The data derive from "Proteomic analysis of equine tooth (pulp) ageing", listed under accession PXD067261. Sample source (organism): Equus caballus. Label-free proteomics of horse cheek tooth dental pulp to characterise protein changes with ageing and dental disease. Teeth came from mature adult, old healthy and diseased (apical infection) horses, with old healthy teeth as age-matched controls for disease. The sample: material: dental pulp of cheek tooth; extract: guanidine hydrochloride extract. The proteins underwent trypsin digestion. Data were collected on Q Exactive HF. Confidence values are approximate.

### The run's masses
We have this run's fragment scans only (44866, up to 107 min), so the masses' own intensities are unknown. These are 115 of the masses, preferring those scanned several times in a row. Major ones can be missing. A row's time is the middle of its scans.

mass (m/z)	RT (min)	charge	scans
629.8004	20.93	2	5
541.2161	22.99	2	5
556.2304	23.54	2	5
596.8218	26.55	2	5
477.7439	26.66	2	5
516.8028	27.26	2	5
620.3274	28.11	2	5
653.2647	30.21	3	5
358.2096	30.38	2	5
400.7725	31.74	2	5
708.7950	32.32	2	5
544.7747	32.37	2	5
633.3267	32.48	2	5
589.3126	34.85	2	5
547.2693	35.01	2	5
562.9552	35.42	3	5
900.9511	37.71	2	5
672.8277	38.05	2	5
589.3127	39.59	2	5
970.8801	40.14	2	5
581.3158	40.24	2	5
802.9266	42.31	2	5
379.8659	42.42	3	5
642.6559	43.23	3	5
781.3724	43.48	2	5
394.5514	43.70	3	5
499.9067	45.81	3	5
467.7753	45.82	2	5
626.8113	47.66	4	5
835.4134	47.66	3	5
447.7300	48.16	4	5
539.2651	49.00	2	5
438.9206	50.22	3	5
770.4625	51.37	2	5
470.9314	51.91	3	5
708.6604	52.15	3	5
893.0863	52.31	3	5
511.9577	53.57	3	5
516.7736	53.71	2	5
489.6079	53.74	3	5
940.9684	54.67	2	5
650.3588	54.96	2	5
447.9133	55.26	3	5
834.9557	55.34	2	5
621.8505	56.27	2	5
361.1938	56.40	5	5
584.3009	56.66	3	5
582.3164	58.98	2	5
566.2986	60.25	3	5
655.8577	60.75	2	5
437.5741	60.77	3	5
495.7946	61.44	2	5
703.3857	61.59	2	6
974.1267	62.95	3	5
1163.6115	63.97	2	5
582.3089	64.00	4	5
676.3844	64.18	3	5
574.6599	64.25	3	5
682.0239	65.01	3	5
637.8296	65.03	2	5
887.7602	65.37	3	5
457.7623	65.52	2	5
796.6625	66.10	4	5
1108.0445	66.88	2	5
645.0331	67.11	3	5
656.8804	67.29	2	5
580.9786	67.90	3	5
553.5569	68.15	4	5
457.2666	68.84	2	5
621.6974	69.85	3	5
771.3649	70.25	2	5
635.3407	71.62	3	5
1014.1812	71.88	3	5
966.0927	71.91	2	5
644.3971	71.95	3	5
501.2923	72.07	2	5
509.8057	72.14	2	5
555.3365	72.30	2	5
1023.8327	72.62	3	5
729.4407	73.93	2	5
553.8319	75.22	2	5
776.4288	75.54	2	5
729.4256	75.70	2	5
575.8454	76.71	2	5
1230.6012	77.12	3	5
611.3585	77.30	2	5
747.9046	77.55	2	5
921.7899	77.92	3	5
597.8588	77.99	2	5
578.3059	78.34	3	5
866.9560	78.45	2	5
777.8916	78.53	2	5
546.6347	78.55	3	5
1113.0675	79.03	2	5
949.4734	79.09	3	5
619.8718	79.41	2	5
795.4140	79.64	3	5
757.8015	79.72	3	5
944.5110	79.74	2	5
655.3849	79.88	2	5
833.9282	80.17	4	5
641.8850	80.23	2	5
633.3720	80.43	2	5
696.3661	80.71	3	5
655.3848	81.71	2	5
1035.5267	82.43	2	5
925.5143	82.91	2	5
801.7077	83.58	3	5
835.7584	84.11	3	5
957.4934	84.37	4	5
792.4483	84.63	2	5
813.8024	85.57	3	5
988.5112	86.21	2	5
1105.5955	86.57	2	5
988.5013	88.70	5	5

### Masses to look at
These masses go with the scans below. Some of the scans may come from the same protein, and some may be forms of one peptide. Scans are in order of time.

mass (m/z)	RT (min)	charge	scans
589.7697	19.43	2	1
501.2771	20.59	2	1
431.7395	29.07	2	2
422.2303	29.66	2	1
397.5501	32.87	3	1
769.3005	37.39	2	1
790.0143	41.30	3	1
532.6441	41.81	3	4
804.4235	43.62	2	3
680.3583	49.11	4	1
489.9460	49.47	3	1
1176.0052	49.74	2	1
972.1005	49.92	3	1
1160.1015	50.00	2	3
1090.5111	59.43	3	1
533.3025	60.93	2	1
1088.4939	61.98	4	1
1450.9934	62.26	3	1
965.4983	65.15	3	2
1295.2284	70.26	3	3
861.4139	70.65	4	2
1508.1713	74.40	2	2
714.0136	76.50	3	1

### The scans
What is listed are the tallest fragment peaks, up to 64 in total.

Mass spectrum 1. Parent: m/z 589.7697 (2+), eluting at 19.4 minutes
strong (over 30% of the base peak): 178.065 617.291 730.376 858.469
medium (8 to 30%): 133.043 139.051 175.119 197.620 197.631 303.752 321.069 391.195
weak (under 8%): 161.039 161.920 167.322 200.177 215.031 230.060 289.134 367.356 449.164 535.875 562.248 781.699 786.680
Proposed sequence: C(cam)C(cam)KLPESER - 0.99
From: Albumin (ALB, P35747)
Assignments:
a1	133.043
y1	175.119
internal C(cam)K	289.134
b2	321.069
y3	391.195
b3	449.164
b4	562.248
y5	617.291
y6	730.376
y7	858.469

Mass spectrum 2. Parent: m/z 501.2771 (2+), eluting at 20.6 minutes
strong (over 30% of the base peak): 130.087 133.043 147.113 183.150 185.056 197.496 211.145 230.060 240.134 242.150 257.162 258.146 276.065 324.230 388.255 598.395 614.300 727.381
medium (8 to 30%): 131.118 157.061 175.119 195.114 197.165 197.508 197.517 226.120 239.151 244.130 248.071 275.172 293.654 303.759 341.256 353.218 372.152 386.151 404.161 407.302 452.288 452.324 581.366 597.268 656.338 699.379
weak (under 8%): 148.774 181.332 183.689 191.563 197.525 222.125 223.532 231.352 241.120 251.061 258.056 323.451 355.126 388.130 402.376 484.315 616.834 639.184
Proposed sequence: C(cam)DKPLLQK - 0.98
From: Albumin (ALB, P35747)
Assignments:
y1-NH3	130.087
a1	133.043
y1	147.113
internal PL-CO	183.150
internal PL	211.145
internal LQ	242.150
internal DK	244.130
a2	248.071
y2-H2O	257.162
b2-H2O	258.056
y2-NH3	258.146
y2	275.172
b2	276.065
internal PLL	324.230
b3-H2O	386.151
y3	388.255
b3	404.161
internal PLLQ	452.288
internal KPLL	452.324
y4-NH3	484.315
y5-NH3	581.366
b5-NH3	597.268
y5	598.395
b5	614.300
b6	727.381

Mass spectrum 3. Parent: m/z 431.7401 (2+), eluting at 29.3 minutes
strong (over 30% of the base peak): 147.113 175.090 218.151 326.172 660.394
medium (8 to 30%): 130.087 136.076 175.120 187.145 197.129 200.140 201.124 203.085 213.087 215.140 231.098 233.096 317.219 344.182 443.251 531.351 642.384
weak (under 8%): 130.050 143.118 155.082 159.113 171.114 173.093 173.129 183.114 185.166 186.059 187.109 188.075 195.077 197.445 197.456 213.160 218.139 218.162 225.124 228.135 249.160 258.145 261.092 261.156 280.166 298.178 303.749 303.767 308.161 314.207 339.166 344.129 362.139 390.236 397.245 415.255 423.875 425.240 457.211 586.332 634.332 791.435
Proposed sequence: AMETLVAK - 0.99
From: Aldo-keto reductase family 1 member A1 (AKR1A1, K9K2L1)
Assignments:
y1-NH3	130.087
internal VA-CO	143.118
y1	147.113
internal VA	171.114
a2	175.090
internal LV-CO	185.166
internal TL-CO	187.145
internal TL-H2O	197.129
y2-H2O	200.140
y2-NH3	201.124
b2	203.085
internal ET-H2O	213.087
internal LV	213.160
internal TL	215.140
y2	218.151
internal ET	231.098
internal ME-CO	233.096
internal ME	261.092
internal TLV	314.207
y3	317.219
internal ETL-H2O	326.172
internal MET-H2O	344.129
internal ETL	344.182
internal MET	362.139
internal ETLV	443.251
y5	531.351
y6-H2O	642.384
y6	660.394
y7	791.435

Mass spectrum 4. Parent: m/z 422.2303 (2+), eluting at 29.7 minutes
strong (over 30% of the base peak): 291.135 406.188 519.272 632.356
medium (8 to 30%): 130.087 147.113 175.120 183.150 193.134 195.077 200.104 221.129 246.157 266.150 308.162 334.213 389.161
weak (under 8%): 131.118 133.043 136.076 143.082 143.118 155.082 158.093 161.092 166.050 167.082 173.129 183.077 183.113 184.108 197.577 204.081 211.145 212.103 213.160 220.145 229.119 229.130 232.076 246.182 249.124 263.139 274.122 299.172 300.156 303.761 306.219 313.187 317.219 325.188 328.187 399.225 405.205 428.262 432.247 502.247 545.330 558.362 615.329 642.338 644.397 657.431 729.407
Proposed sequence: NPLLC(cam)AR - 0.99
From: Fibulin-2 (FBLN2, F6YCN2)
Assignments:
immonium C(cam)	133.043
y1-NH3	158.093
y1	175.120
internal PL-CO	183.150
a2	184.108
b2-NH3	195.077
internal C(cam)A-CO	204.081
internal PL	211.145
b2	212.103
y2-NH3	229.130
internal C(cam)A	232.076
y2	246.157
internal LC(cam)	274.122
b3-NH3	308.162
b3	325.188
y3-NH3	389.161
y3	406.188
y4-NH3	502.247
y4	519.272
y5-NH3	615.329
y5	632.356
y6	729.407
Apparently also in the isolation window: AQVLDAVK [z=2] - y1 147.113, b2 200.104, y2 246.182, b3 299.172, y3 317.219, y4 432.247, y5 545.330, y6 644.397

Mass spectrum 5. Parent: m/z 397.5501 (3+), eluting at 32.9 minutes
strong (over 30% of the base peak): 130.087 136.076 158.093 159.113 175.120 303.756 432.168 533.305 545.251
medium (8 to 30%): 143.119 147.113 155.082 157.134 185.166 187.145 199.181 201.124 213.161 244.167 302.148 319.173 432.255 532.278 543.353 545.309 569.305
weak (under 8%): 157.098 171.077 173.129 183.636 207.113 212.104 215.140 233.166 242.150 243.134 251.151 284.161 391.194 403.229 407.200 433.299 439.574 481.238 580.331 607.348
Proposed sequence: RC(cam)DIITISGR - 0.99
From: Vigilin (HDLBP, A0A3Q2LNE8)
Assignments:
y1-NH3	158.093
y1	175.120
y3-NH3	302.148
y3	319.173
b3	432.168
y4	432.255
y5	533.305
b4	545.251

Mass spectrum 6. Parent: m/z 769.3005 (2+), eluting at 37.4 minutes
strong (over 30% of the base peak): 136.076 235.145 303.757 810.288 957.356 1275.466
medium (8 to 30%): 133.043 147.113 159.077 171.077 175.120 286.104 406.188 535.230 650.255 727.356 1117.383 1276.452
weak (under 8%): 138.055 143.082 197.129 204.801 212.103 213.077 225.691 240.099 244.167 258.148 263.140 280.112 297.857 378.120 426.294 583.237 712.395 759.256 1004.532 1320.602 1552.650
Proposed sequence: VYGTC(cam)FC(cam)DEAC(cam)R - 0.99
From: Somatomedin B and thrombospondin type 1 domain containing (SBSPON, A0A9L0TI04)
Assignments:
immonium C(cam)	133.043
immonium Y	136.076
internal GT	159.077
y1	175.120
a2	235.145
b2	263.140
y3	406.188
y4	535.230
y5	650.255
y6	810.288
y7	957.356
y8	1117.383
y10	1275.466

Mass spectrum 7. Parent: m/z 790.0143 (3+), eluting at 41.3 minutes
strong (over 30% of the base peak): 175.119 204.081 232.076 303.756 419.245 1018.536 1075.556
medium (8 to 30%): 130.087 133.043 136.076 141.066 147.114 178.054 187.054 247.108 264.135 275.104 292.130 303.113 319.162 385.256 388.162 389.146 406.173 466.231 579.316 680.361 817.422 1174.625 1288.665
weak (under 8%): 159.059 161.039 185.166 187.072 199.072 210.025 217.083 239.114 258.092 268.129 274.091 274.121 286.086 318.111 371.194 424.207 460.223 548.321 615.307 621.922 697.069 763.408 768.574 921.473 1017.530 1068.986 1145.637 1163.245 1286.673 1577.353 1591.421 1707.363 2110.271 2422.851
Proposed sequence: C(cam)AADESAENC(cam)DKSLHTLFGDK - 0.99
From: Albumin (ALB, P35747)
Assignments:
y1-NH3	130.087
a1	133.043
y1	147.114
a2	204.081
b2	232.076
b3	303.113
y3	319.162
y4	466.231
y5	579.316
y6	680.361
y7	817.422
y9	1017.530
y19++	1068.986
y10	1145.637
Apparently also in the isolation window: QYNVGPSASQYPLR [z=2] - y1 175.119, b2 292.130, y3 385.256, b3 406.173, y4 548.321, y6 763.408, y9 1018.536, y10 1075.556, y11 1174.625, y12 1288.665

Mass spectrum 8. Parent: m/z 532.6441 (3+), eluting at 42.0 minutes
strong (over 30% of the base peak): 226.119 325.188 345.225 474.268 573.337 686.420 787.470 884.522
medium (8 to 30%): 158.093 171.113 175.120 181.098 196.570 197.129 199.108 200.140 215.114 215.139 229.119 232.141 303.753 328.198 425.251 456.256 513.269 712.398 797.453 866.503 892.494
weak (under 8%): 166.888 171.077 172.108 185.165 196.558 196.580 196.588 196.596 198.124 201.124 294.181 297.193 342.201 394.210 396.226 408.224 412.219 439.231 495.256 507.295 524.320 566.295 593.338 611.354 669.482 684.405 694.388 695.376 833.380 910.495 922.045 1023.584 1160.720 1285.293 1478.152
Proposed sequence: KAPQVSTPTLVEIGR - 0.99
From: Albumin (ALB, P35747)
Assignments:
y1-NH3	158.093
internal IG	171.113
y1	175.120
internal TP-H2O	181.098
internal TL-H2O	197.129
internal PQ-CO	198.124
internal TP	199.108
b2	200.140
internal VE-CO	201.124
y2-NH3	215.114
internal TL	215.139
internal PQ	226.119
internal VE	229.119
y2	232.141
b3	297.193
internal PQV	325.188
y3-NH3	328.198
internal LVE	342.201
y3	345.225
b8-H2O++	396.226
b4-NH3	408.224
internal PQVS	412.219
b4	425.251
y4-H2O	456.256
y4	474.268
b5-NH3	507.295
internal PQVST	513.269
b5	524.320
y5	573.337
b6-H2O	593.338
b6	611.354
a7	684.405
y6	686.420
b7-H2O	694.388
b7-NH3	695.376
b7	712.398
y7	787.470
y8-H2O	866.503
y8	884.522
b9-H2O	892.494
b9	910.495
b10	1023.584

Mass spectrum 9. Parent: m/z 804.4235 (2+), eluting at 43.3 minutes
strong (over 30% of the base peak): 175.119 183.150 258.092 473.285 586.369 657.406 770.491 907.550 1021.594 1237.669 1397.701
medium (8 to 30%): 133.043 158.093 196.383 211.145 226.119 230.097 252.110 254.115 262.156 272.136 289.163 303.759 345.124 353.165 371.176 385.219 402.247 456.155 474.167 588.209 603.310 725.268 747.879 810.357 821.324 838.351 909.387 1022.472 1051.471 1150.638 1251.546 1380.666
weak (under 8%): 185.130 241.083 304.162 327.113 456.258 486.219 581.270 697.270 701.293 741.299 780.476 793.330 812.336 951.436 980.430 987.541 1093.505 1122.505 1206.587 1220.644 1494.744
Proposed sequence: LPC(cam)SENHLALALNR - 0.99
From: Albumin (ALB, P35747)
Assignments:
immonium C(cam)	133.043
y1-NH3	158.093
y1	175.119
a2	183.150
internal LA	185.130
b2	211.145
internal PC(cam)-CO	230.097
internal NH	252.110
internal PC(cam)	258.092
y2-NH3	272.136
y2	289.163
internal PC(cam)S-H2O	327.113
internal PC(cam)S	345.124
b3-H2O	353.165
b3	371.176
y3-NH3	385.219
y3	402.247
y4-NH3	456.258
y4	473.285
internal PC(cam)SE	474.167
y5	586.369
internal PC(cam)SEN	588.209
y6	657.406
b6	701.293
internal PC(cam)SENH	725.268
y13++	747.879
y7	770.491
a7	810.357
b7-NH3	821.324
b7	838.351
y8	907.550
b8	951.436
y9	1021.594
b9	1022.472
y10	1150.638
b11	1206.587
y11-NH3	1220.644
y11	1237.669
y12-NH3	1380.666
y12	1397.701
y13	1494.744

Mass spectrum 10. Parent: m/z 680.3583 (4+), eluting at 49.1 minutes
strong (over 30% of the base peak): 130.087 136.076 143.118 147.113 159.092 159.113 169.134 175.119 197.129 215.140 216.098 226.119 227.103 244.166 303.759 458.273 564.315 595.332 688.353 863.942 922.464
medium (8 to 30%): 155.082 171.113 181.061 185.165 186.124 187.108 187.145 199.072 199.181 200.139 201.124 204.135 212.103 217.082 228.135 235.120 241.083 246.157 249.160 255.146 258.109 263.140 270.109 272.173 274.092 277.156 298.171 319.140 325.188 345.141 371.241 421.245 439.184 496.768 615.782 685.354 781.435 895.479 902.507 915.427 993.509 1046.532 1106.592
Proposed sequence: (pyro)-QLPVLPRPRPEEDTDPNSVHSVPR - 0.90
From: Fibulin-2 (FBLN2, F6YCN2)
Assignments:
y1	175.119
y3++	186.124
a2	197.129
y2-NH3	255.146
y2	272.173
y5++	298.171
y3	371.241
b4	421.245
y4	458.273
y9++	496.768
y5	595.332
y7	781.435
b15++	863.942
y8	895.479

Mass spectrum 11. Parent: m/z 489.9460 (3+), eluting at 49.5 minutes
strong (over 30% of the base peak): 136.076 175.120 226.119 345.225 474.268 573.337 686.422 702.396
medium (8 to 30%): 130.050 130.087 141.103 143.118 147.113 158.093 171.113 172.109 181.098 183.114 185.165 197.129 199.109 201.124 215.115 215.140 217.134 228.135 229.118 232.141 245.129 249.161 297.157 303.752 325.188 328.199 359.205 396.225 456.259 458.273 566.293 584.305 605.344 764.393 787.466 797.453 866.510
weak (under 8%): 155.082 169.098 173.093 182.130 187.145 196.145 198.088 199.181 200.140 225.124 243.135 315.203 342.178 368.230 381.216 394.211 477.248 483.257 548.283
Compared with scan 8, the neutral mass is about 128.09 Da lighter. Recurring here: scan 8's y1, y2, y3, y4, y5, y6 and y7. Shifted by that mass: scan 8's b3 to 169.098 (b2 here), b4 to 297.157 (b3 here), b5 to 396.225 (b4 here), b6 to 483.257 (b5 here), b7 to 584.305 (b6 here).
Proposed sequence: APQVSTPTLVEIGR - 0.99
From: Albumin (ALB, P35747)
Assignments:
a2	141.103
internal IG-CO	143.118
y1-NH3	158.093
b2	169.098
internal IG	171.113
y1	175.120
internal TP-H2O	181.098
internal TL-CO	187.145
internal TL-H2O	197.129
internal TP	199.109
internal QV-CO	200.140
internal VE-CO	201.124
y2-NH3	215.115
internal TL	215.140
internal EI-H2O	225.124
internal PQ	226.119
internal QV	228.135
internal VE	229.118
y2	232.141
internal EI	243.135
b3	297.157
internal PQV	325.188
y3-NH3	328.199
y3	345.225
a4	368.230
b4	396.225
y4-H2O	456.259
y4	474.268
b5	483.257
b6-H2O	566.293
y5	573.337
b6	584.305
y6	686.422
b8-H2O	764.393
y7	787.466
y8-H2O	866.510

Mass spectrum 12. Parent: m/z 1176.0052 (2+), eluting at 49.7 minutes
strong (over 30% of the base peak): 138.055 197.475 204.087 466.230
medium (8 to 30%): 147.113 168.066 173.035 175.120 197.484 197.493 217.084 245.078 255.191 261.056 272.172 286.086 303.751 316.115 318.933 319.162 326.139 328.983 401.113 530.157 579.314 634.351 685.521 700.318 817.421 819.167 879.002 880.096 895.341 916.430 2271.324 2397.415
Proposed sequence: C(pyrocam)AADESAENC(cam)DKSLHTLFGDK - 0.40 or something unlisted - 0.60
From: Albumin (ALB, P35747), if the peptide is right
Assignments:
y1	147.113
b3	286.086
internal ADE	316.115
y3	319.162
b4	401.113
y4	466.230
b5	530.157
y5	579.314
y7	817.421

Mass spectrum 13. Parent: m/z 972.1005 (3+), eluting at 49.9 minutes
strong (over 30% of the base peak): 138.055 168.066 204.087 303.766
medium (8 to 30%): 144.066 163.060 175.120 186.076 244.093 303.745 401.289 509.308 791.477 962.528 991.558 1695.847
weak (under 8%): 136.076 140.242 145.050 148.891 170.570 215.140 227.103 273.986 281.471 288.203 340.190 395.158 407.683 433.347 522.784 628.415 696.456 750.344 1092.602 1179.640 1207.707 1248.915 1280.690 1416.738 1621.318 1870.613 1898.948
Proposed sequence: TAN(HexNAc2Hex5)ETSTEAYNLLLR as its M+2 isotope - 0.90
From: Laminin subunit gamma-1 (LAMC1, F7CV04)
Assignments:
immonium Y	136.076
oxonium HexNAc fragment	138.055
oxonium HexNAc fragment	144.066
oxonium HexNAc-2H2O	168.066
y1	175.120
oxonium HexNAc-H2O	186.076
oxonium HexNAc	204.087
internal NE	244.093
y2	288.203
y3	401.289
y5	628.415
y6	791.477
y8	991.558
y9	1092.602
y10	1179.640
y11	1280.690
Y0	1695.847
Y1	1898.948

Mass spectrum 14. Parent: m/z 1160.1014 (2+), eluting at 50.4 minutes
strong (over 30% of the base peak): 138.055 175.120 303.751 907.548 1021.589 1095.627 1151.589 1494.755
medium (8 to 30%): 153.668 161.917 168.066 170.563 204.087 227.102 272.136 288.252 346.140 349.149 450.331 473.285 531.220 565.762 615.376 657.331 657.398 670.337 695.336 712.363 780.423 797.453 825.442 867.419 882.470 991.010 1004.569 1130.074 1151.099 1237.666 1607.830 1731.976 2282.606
Compared with scan 9, the neutral mass is about 711.36 Da heavier. Recurring here: scan 9's y1, y4, y6, y8, y9, y11 and y13.
Proposed sequence: LPESERLPC(cam)SENHLALALNR - 0.99
From: Albumin (ALB, P35747)
Assignments:
y1	175.120
internal PE	227.102
y2-NH3	272.136
y4	473.285
y6	657.398
b6-NH3	695.336
b6	712.363
a7	797.453
b7	825.442
b15++	867.419
y15++	882.470
y8	907.548
y9-NH3	1004.569
y9	1021.589
parent-H2O++	1151.099
parent-NH3++	1151.589
y11	1237.666
y13	1494.755
y14	1607.830

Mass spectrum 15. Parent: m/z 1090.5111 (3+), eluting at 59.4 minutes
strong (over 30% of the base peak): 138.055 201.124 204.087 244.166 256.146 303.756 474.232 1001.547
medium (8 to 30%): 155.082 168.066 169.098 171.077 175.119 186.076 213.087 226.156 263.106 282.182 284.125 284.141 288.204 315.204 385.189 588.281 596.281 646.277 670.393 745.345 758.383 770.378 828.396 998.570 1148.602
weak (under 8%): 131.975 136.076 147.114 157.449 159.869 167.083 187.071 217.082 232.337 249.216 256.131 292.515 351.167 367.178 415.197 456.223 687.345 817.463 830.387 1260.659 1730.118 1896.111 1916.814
Proposed sequence: DAPWTANSSEKAPDMSSSEEFPSFGAQVAPK as its M+1 isotope - 0.85 or DAPWTAN(deam)SSEKAPDMSSSEEFPSFGAQVAPK - 0.05
Either deamidation, or the instrument picked a heavier isotope.
From: Vigilin (HDLBP, A0A3Q2LNE8)
Assignments (top candidate):
y1	147.114
b2	187.071
y2-H2O	226.156
y2	244.166
a3	256.131
b3	284.125
y3	315.204
internal PWT-H2O	367.178
internal PWT	385.189
internal APWT	456.223
internal PSFGAQ	588.281
y7	670.393
y8	817.463
y10	1001.547
y11	1148.602

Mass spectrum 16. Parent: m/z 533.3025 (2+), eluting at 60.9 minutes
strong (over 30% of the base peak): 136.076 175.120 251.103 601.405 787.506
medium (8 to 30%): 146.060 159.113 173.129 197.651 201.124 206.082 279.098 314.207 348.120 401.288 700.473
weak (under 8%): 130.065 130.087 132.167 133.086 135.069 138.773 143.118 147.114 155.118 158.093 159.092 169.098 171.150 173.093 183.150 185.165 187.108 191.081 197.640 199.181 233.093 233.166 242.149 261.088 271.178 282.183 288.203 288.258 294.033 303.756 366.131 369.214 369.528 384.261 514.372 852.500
Proposed sequence: DYSVSLLLR - 0.99
From: Albumin (ALB, P35747)
Assignments:
immonium Y	136.076
y1-NH3	158.093
internal SV-CO	159.113
internal SV-H2O	169.098
internal SL-CO	173.129
y1	175.120
internal SV	187.108
internal SL	201.124
a2	251.103
b2-H2O	261.088
y2-NH3	271.178
b2	279.098
y2	288.203
internal SLL	314.207
b3-H2O	348.120
b3	366.131
y3-NH3	384.261
y3	401.288
y4	514.372
y5	601.405
y6	700.473
y7	787.506

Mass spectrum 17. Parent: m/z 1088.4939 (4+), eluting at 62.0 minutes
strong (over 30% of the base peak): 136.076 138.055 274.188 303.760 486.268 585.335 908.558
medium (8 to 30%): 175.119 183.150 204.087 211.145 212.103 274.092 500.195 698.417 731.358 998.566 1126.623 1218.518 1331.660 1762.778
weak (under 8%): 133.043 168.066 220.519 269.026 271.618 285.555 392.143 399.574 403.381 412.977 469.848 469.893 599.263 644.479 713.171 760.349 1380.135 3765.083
Proposed sequence: VRAEGQSC(cam)ESNPNLGYPC(cam)NQVMLSC(cam)C(cam)EGEDPLIVPDVR as its M+1 isotope - 0.55 or something unlisted - 0.45
From: Fibulin-2 (FBLN2, F6YCN2), if the peptide is right
Assignments:
immonium C(cam)	133.043
immonium Y	136.076
y1	175.119
internal PL-CO	183.150
internal PL	211.145
internal NP	212.103
y2	274.188
y4	486.268
internal PC(cam)NQ	500.195
y5	585.335
internal PC(cam)NQV	599.263
y6	698.417
y8	908.558
b11	1218.518
b16	1762.778

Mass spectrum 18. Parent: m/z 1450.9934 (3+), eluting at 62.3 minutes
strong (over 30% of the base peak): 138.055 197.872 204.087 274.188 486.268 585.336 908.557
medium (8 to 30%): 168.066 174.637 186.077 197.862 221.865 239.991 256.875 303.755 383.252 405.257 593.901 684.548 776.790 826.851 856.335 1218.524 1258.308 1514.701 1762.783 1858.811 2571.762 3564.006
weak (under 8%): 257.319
Proposed sequence: VRAEGQSC(cam)ESNPNLGYPC(cam)NQVMLSC(cam)C(cam)EGEDPLIVPDVR as its M+1 isotope - 0.55 or something unlisted - 0.45
From: Fibulin-2 (FBLN2, F6YCN2), if the peptide is right
Assignments:
y2	274.188
y4	486.268
y5	585.336
y8	908.557
b11	1218.524
b16	1762.783

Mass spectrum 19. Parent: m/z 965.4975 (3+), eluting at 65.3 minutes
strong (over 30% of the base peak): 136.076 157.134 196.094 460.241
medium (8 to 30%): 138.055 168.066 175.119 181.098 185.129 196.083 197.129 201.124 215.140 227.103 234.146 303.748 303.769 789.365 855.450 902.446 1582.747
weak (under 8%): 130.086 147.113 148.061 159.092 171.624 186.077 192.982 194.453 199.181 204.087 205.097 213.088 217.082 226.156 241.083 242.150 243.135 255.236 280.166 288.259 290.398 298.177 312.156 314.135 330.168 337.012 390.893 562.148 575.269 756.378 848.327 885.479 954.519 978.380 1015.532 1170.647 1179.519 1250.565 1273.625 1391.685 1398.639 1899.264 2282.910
Proposed sequence: IAFGGETDEATRYVAPTVLIDVDPESK as its M+1 isotope - 0.90
From: Aldehyde dehydrogenase (ALDH3A2, A0A3Q2HBG5)
Assignments:
y1-NH3	130.086
immonium Y	136.076
y1	147.113
a2	157.134
b2	185.129
y2	234.146
internal PTV-H2O	280.166
internal PTV	298.177
internal VDP	312.156
internal PES	314.135
y4	460.241
y5	575.269
y7	789.365
y8	902.446
y9	1015.532

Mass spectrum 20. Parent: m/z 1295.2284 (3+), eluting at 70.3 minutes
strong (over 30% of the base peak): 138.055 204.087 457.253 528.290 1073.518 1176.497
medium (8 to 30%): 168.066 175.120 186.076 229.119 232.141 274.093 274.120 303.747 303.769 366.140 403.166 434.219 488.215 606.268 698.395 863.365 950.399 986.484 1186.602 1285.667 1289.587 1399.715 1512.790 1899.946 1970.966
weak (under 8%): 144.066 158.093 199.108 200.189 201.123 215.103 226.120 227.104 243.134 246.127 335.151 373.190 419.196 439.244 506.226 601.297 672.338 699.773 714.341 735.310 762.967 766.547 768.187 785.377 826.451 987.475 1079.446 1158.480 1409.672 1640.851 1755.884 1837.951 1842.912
Proposed sequence: DLIETC(cam)C(cam)AAGQQWAIDNDEC(cam)LEIPESGAEGDVC(cam)R as its M+2 isotope - 0.85 or something unlisted - 0.15
From: Fibulin-2 (FBLN2, F6YCN2)
Assignments:
y1-NH3	158.093
y1	175.120
a2	201.123
b2	229.119
y2	335.151
internal EC(cam)L	403.166
y3	434.219
y5	606.268
y6	735.310
y8	863.365
y9	950.399
y10	1079.446
y11-H2O	1158.480
y11	1176.497
y12	1289.587

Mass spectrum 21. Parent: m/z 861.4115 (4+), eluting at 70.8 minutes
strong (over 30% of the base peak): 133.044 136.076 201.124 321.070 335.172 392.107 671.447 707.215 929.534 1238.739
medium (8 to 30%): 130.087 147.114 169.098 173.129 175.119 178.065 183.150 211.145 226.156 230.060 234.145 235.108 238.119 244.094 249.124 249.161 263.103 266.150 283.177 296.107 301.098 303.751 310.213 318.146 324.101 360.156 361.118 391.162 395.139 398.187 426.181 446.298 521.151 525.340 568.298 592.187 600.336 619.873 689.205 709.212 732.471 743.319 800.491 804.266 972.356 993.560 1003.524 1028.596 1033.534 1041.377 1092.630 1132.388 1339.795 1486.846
Proposed sequence: C(cam)C(cam)AEADPPAC(cam)YATVFDQFTPLVEEPKSLVK - 0.99
From: a variant or close relative of Albumin (ALB, P35747)
Assignments:
y1-NH3	130.087
a1	133.044
immonium Y	136.076
y1	147.114
internal PA	169.098
internal TV-CO	173.129
internal PL-CO	183.150
internal TV	201.124
internal PL	211.145
internal PK	226.156
internal YA	235.108
internal DQ	244.094
internal FT	249.124
internal FD	263.103
internal PPA	266.150
internal C(cam)Y-CO	296.107
internal PLV	310.213
b2	321.070
internal C(cam)Y	324.101
internal C(cam)AE	361.118
internal FDQ	391.162
b3	392.107
internal AC(cam)Y	395.139
internal PPAC(cam)	426.181
y4	446.298
b4	521.151
internal PKSLV	525.340
internal PLVEE	568.298
b5	592.187
y11++	619.873
y6	671.447
b6-H2O	689.205
b6	707.215
y7	800.491
b7	804.266
y8	929.534
b9	972.356
y9	1028.596
b10	1132.388
y11	1238.739
y12	1339.795
y13	1486.846

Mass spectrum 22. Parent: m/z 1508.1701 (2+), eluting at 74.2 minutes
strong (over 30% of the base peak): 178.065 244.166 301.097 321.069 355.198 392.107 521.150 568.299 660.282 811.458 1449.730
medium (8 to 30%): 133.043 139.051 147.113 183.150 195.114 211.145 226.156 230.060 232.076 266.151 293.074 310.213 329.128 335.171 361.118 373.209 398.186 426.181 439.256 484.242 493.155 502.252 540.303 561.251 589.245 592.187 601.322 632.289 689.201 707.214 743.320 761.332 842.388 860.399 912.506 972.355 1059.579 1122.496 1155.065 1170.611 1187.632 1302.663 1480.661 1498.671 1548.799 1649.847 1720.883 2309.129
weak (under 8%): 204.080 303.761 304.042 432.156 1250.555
Against scan 21, the neutral mass is about 427.29 Da lighter. Shared peaks include that scan's b2, b3, b4, b5, b6, b9 and y1. Moved by the same mass: that scan's y7 to 373.209 (y3 here), y8 to 502.252 (y4 here), y11 to 811.458 (y7 here), y12 to 912.506 (y8 here).
Proposed sequence: C(cam)C(cam)AEADPPAC(cam)YATVFDQFTPLVEEPK - 0.99
From: a variant or close relative of Albumin (ALB, P35747)
Assignments:
a1	133.043
y1	147.113
internal PL-CO	183.150
internal PP	195.114
internal C(cam)A-CO	204.080
internal PL	211.145
y2-H2O	226.156
internal C(cam)A	232.076
y2	244.166
internal PPA	266.151
a2	293.074
internal PLV	310.213
b2	321.069
internal PAC(cam)	329.128
y3-H2O	355.198
internal C(cam)AE	361.118
y3	373.209
b3	392.107
internal PPAC(cam)	426.181
internal C(cam)AEA	432.156
internal PLVE	439.256
y4-H2O	484.242
a4	493.155
y4	502.252
b4	521.150
internal PLVEE	568.299
internal PPAC(cam)Y	589.245
b5	592.187
y5	601.322
internal PPAC(cam)YA	660.282
b6-H2O	689.201
b6	707.214
y7	811.458
y8	912.506
b9	972.355
y9	1059.579
y20++	1155.065
y10-NH3	1170.611
y10	1187.632
y11	1302.663
y12	1449.730
y13	1548.799
y14	1649.847
y15	1720.883
y20	2309.129

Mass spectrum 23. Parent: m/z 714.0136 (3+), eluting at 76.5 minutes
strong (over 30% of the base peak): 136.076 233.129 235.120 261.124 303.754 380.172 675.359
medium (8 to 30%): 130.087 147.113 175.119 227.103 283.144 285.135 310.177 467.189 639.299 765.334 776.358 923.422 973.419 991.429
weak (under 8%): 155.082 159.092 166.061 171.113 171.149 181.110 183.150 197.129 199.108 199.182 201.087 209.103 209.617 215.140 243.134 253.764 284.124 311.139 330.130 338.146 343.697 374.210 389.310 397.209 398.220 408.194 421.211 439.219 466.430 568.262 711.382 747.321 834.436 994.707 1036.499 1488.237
Proposed sequence: HPYFYGPELLFHAEEYK - 0.99
From: Albumin (ALB, P35747)
Assignments:
y1-NH3	130.087
immonium Y	136.076
y1	147.113
internal GP	155.082
internal HA-CO	181.110
internal PE-CO	199.108
internal AE	201.087
internal HA	209.103
internal EL-CO	215.140
internal PE	227.103
internal PY-CO	233.129
b2	235.120
internal EL	243.134
internal PY	261.124
internal YF-CO	283.144
internal GPE	284.124
internal FH	285.135
y2	310.177
internal YF	311.139
internal AEE	330.130
internal HAE	338.146
b3-H2O	380.172
internal GPEL	397.209
internal LFH	398.220
internal PYF	408.194
y3-H2O	421.211
y3	439.219
internal HAEE	467.189
y4	568.262
y5	639.299
b6-H2O	747.321
b6	765.334
y6	776.358
y7	923.422
b8-H2O	973.419
b8	991.429

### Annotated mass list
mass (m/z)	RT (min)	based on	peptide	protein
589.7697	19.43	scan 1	C(cam)C(cam)KLPESER	ALB
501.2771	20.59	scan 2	C(cam)DKPLLQK	ALB
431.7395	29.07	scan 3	AMETLVAK	AKR1A1
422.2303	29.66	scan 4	NPLLC(cam)AR	FBLN2
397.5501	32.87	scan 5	RC(cam)DIITISGR	HDLBP
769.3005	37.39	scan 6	VYGTC(cam)FC(cam)DEAC(cam)R	SBSPON
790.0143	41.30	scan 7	C(cam)AADESAENC(cam)DKSLHTLFGDK	ALB
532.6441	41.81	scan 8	KAPQVSTPTLVEIGR	ALB
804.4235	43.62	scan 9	LPC(cam)SENHLALALNR	ALB
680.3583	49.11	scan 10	(pyro)-QLPVLPRPRPEEDTDPNSVHSVPR	FBLN2
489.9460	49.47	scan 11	APQVSTPTLVEIGR	ALB
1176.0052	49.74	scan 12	C(pyrocam)AADESAENC(cam)DKSLHTLFGDK (only a guess)	ALB, if the peptide is right
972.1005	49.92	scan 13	TAN(HexNAc2Hex5)ETSTEAYNLLLR as its M+2 isotope	LAMC1
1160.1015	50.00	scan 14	LPESERLPC(cam)SENHLALALNR	ALB
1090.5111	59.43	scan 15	DAPWTANSSEKAPDMSSSEEFPSFGAQVAPK as its M+1 isotope	HDLBP
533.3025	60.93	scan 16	DYSVSLLLR	ALB
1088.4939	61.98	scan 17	VRAEGQSC(cam)ESNPNLGYPC(cam)NQVMLSC(cam)C(cam)EGEDPLIVPDVR as its M+1 isotope (uncertain)	FBLN2, if the peptide is right
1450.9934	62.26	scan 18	VRAEGQSC(cam)ESNPNLGYPC(cam)NQVMLSC(cam)C(cam)EGEDPLIVPDVR as its M+1 isotope (uncertain)	FBLN2, if the peptide is right
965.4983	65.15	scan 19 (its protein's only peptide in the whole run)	IAFGGETDEATRYVAPTVLIDVDPESK as its M+1 isotope	ALDH3A2 (rests on one peptide)
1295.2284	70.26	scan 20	DLIETC(cam)C(cam)AAGQQWAIDNDEC(cam)LEIPESGAEGDVC(cam)R as its M+2 isotope	FBLN2
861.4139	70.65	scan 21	C(cam)C(cam)AEADPPAC(cam)YATVFDQFTPLVEEPKSLVK	a variant or close relative of ALB
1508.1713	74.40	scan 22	C(cam)C(cam)AEADPPAC(cam)YATVFDQFTPLVEEPK	a variant or close relative of ALB
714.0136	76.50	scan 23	HPYFYGPELLFHAEEYK	ALB

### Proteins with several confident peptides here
- Scans 1, 2, 7, 8, 9, 11, 14, 16, 21, 22 and 23: 11 peptides of Albumin (ALB, P35747) or of its close relatives. Scan 12 may belong here too.
- Scans 4, 10 and 20: 3 peptides of Fibulin-2 (FBLN2, F6YCN2). These scans cover residues 407-430, 439-472 and 885-891 of its 1230 residues. Scans 17 and 18 may belong here too.
- Scans 5 and 15: 2 peptides of Vigilin (HDLBP, A0A3Q2LNE8). These scans cover residues 947-956 and 1230-1260 of its 1268 residues.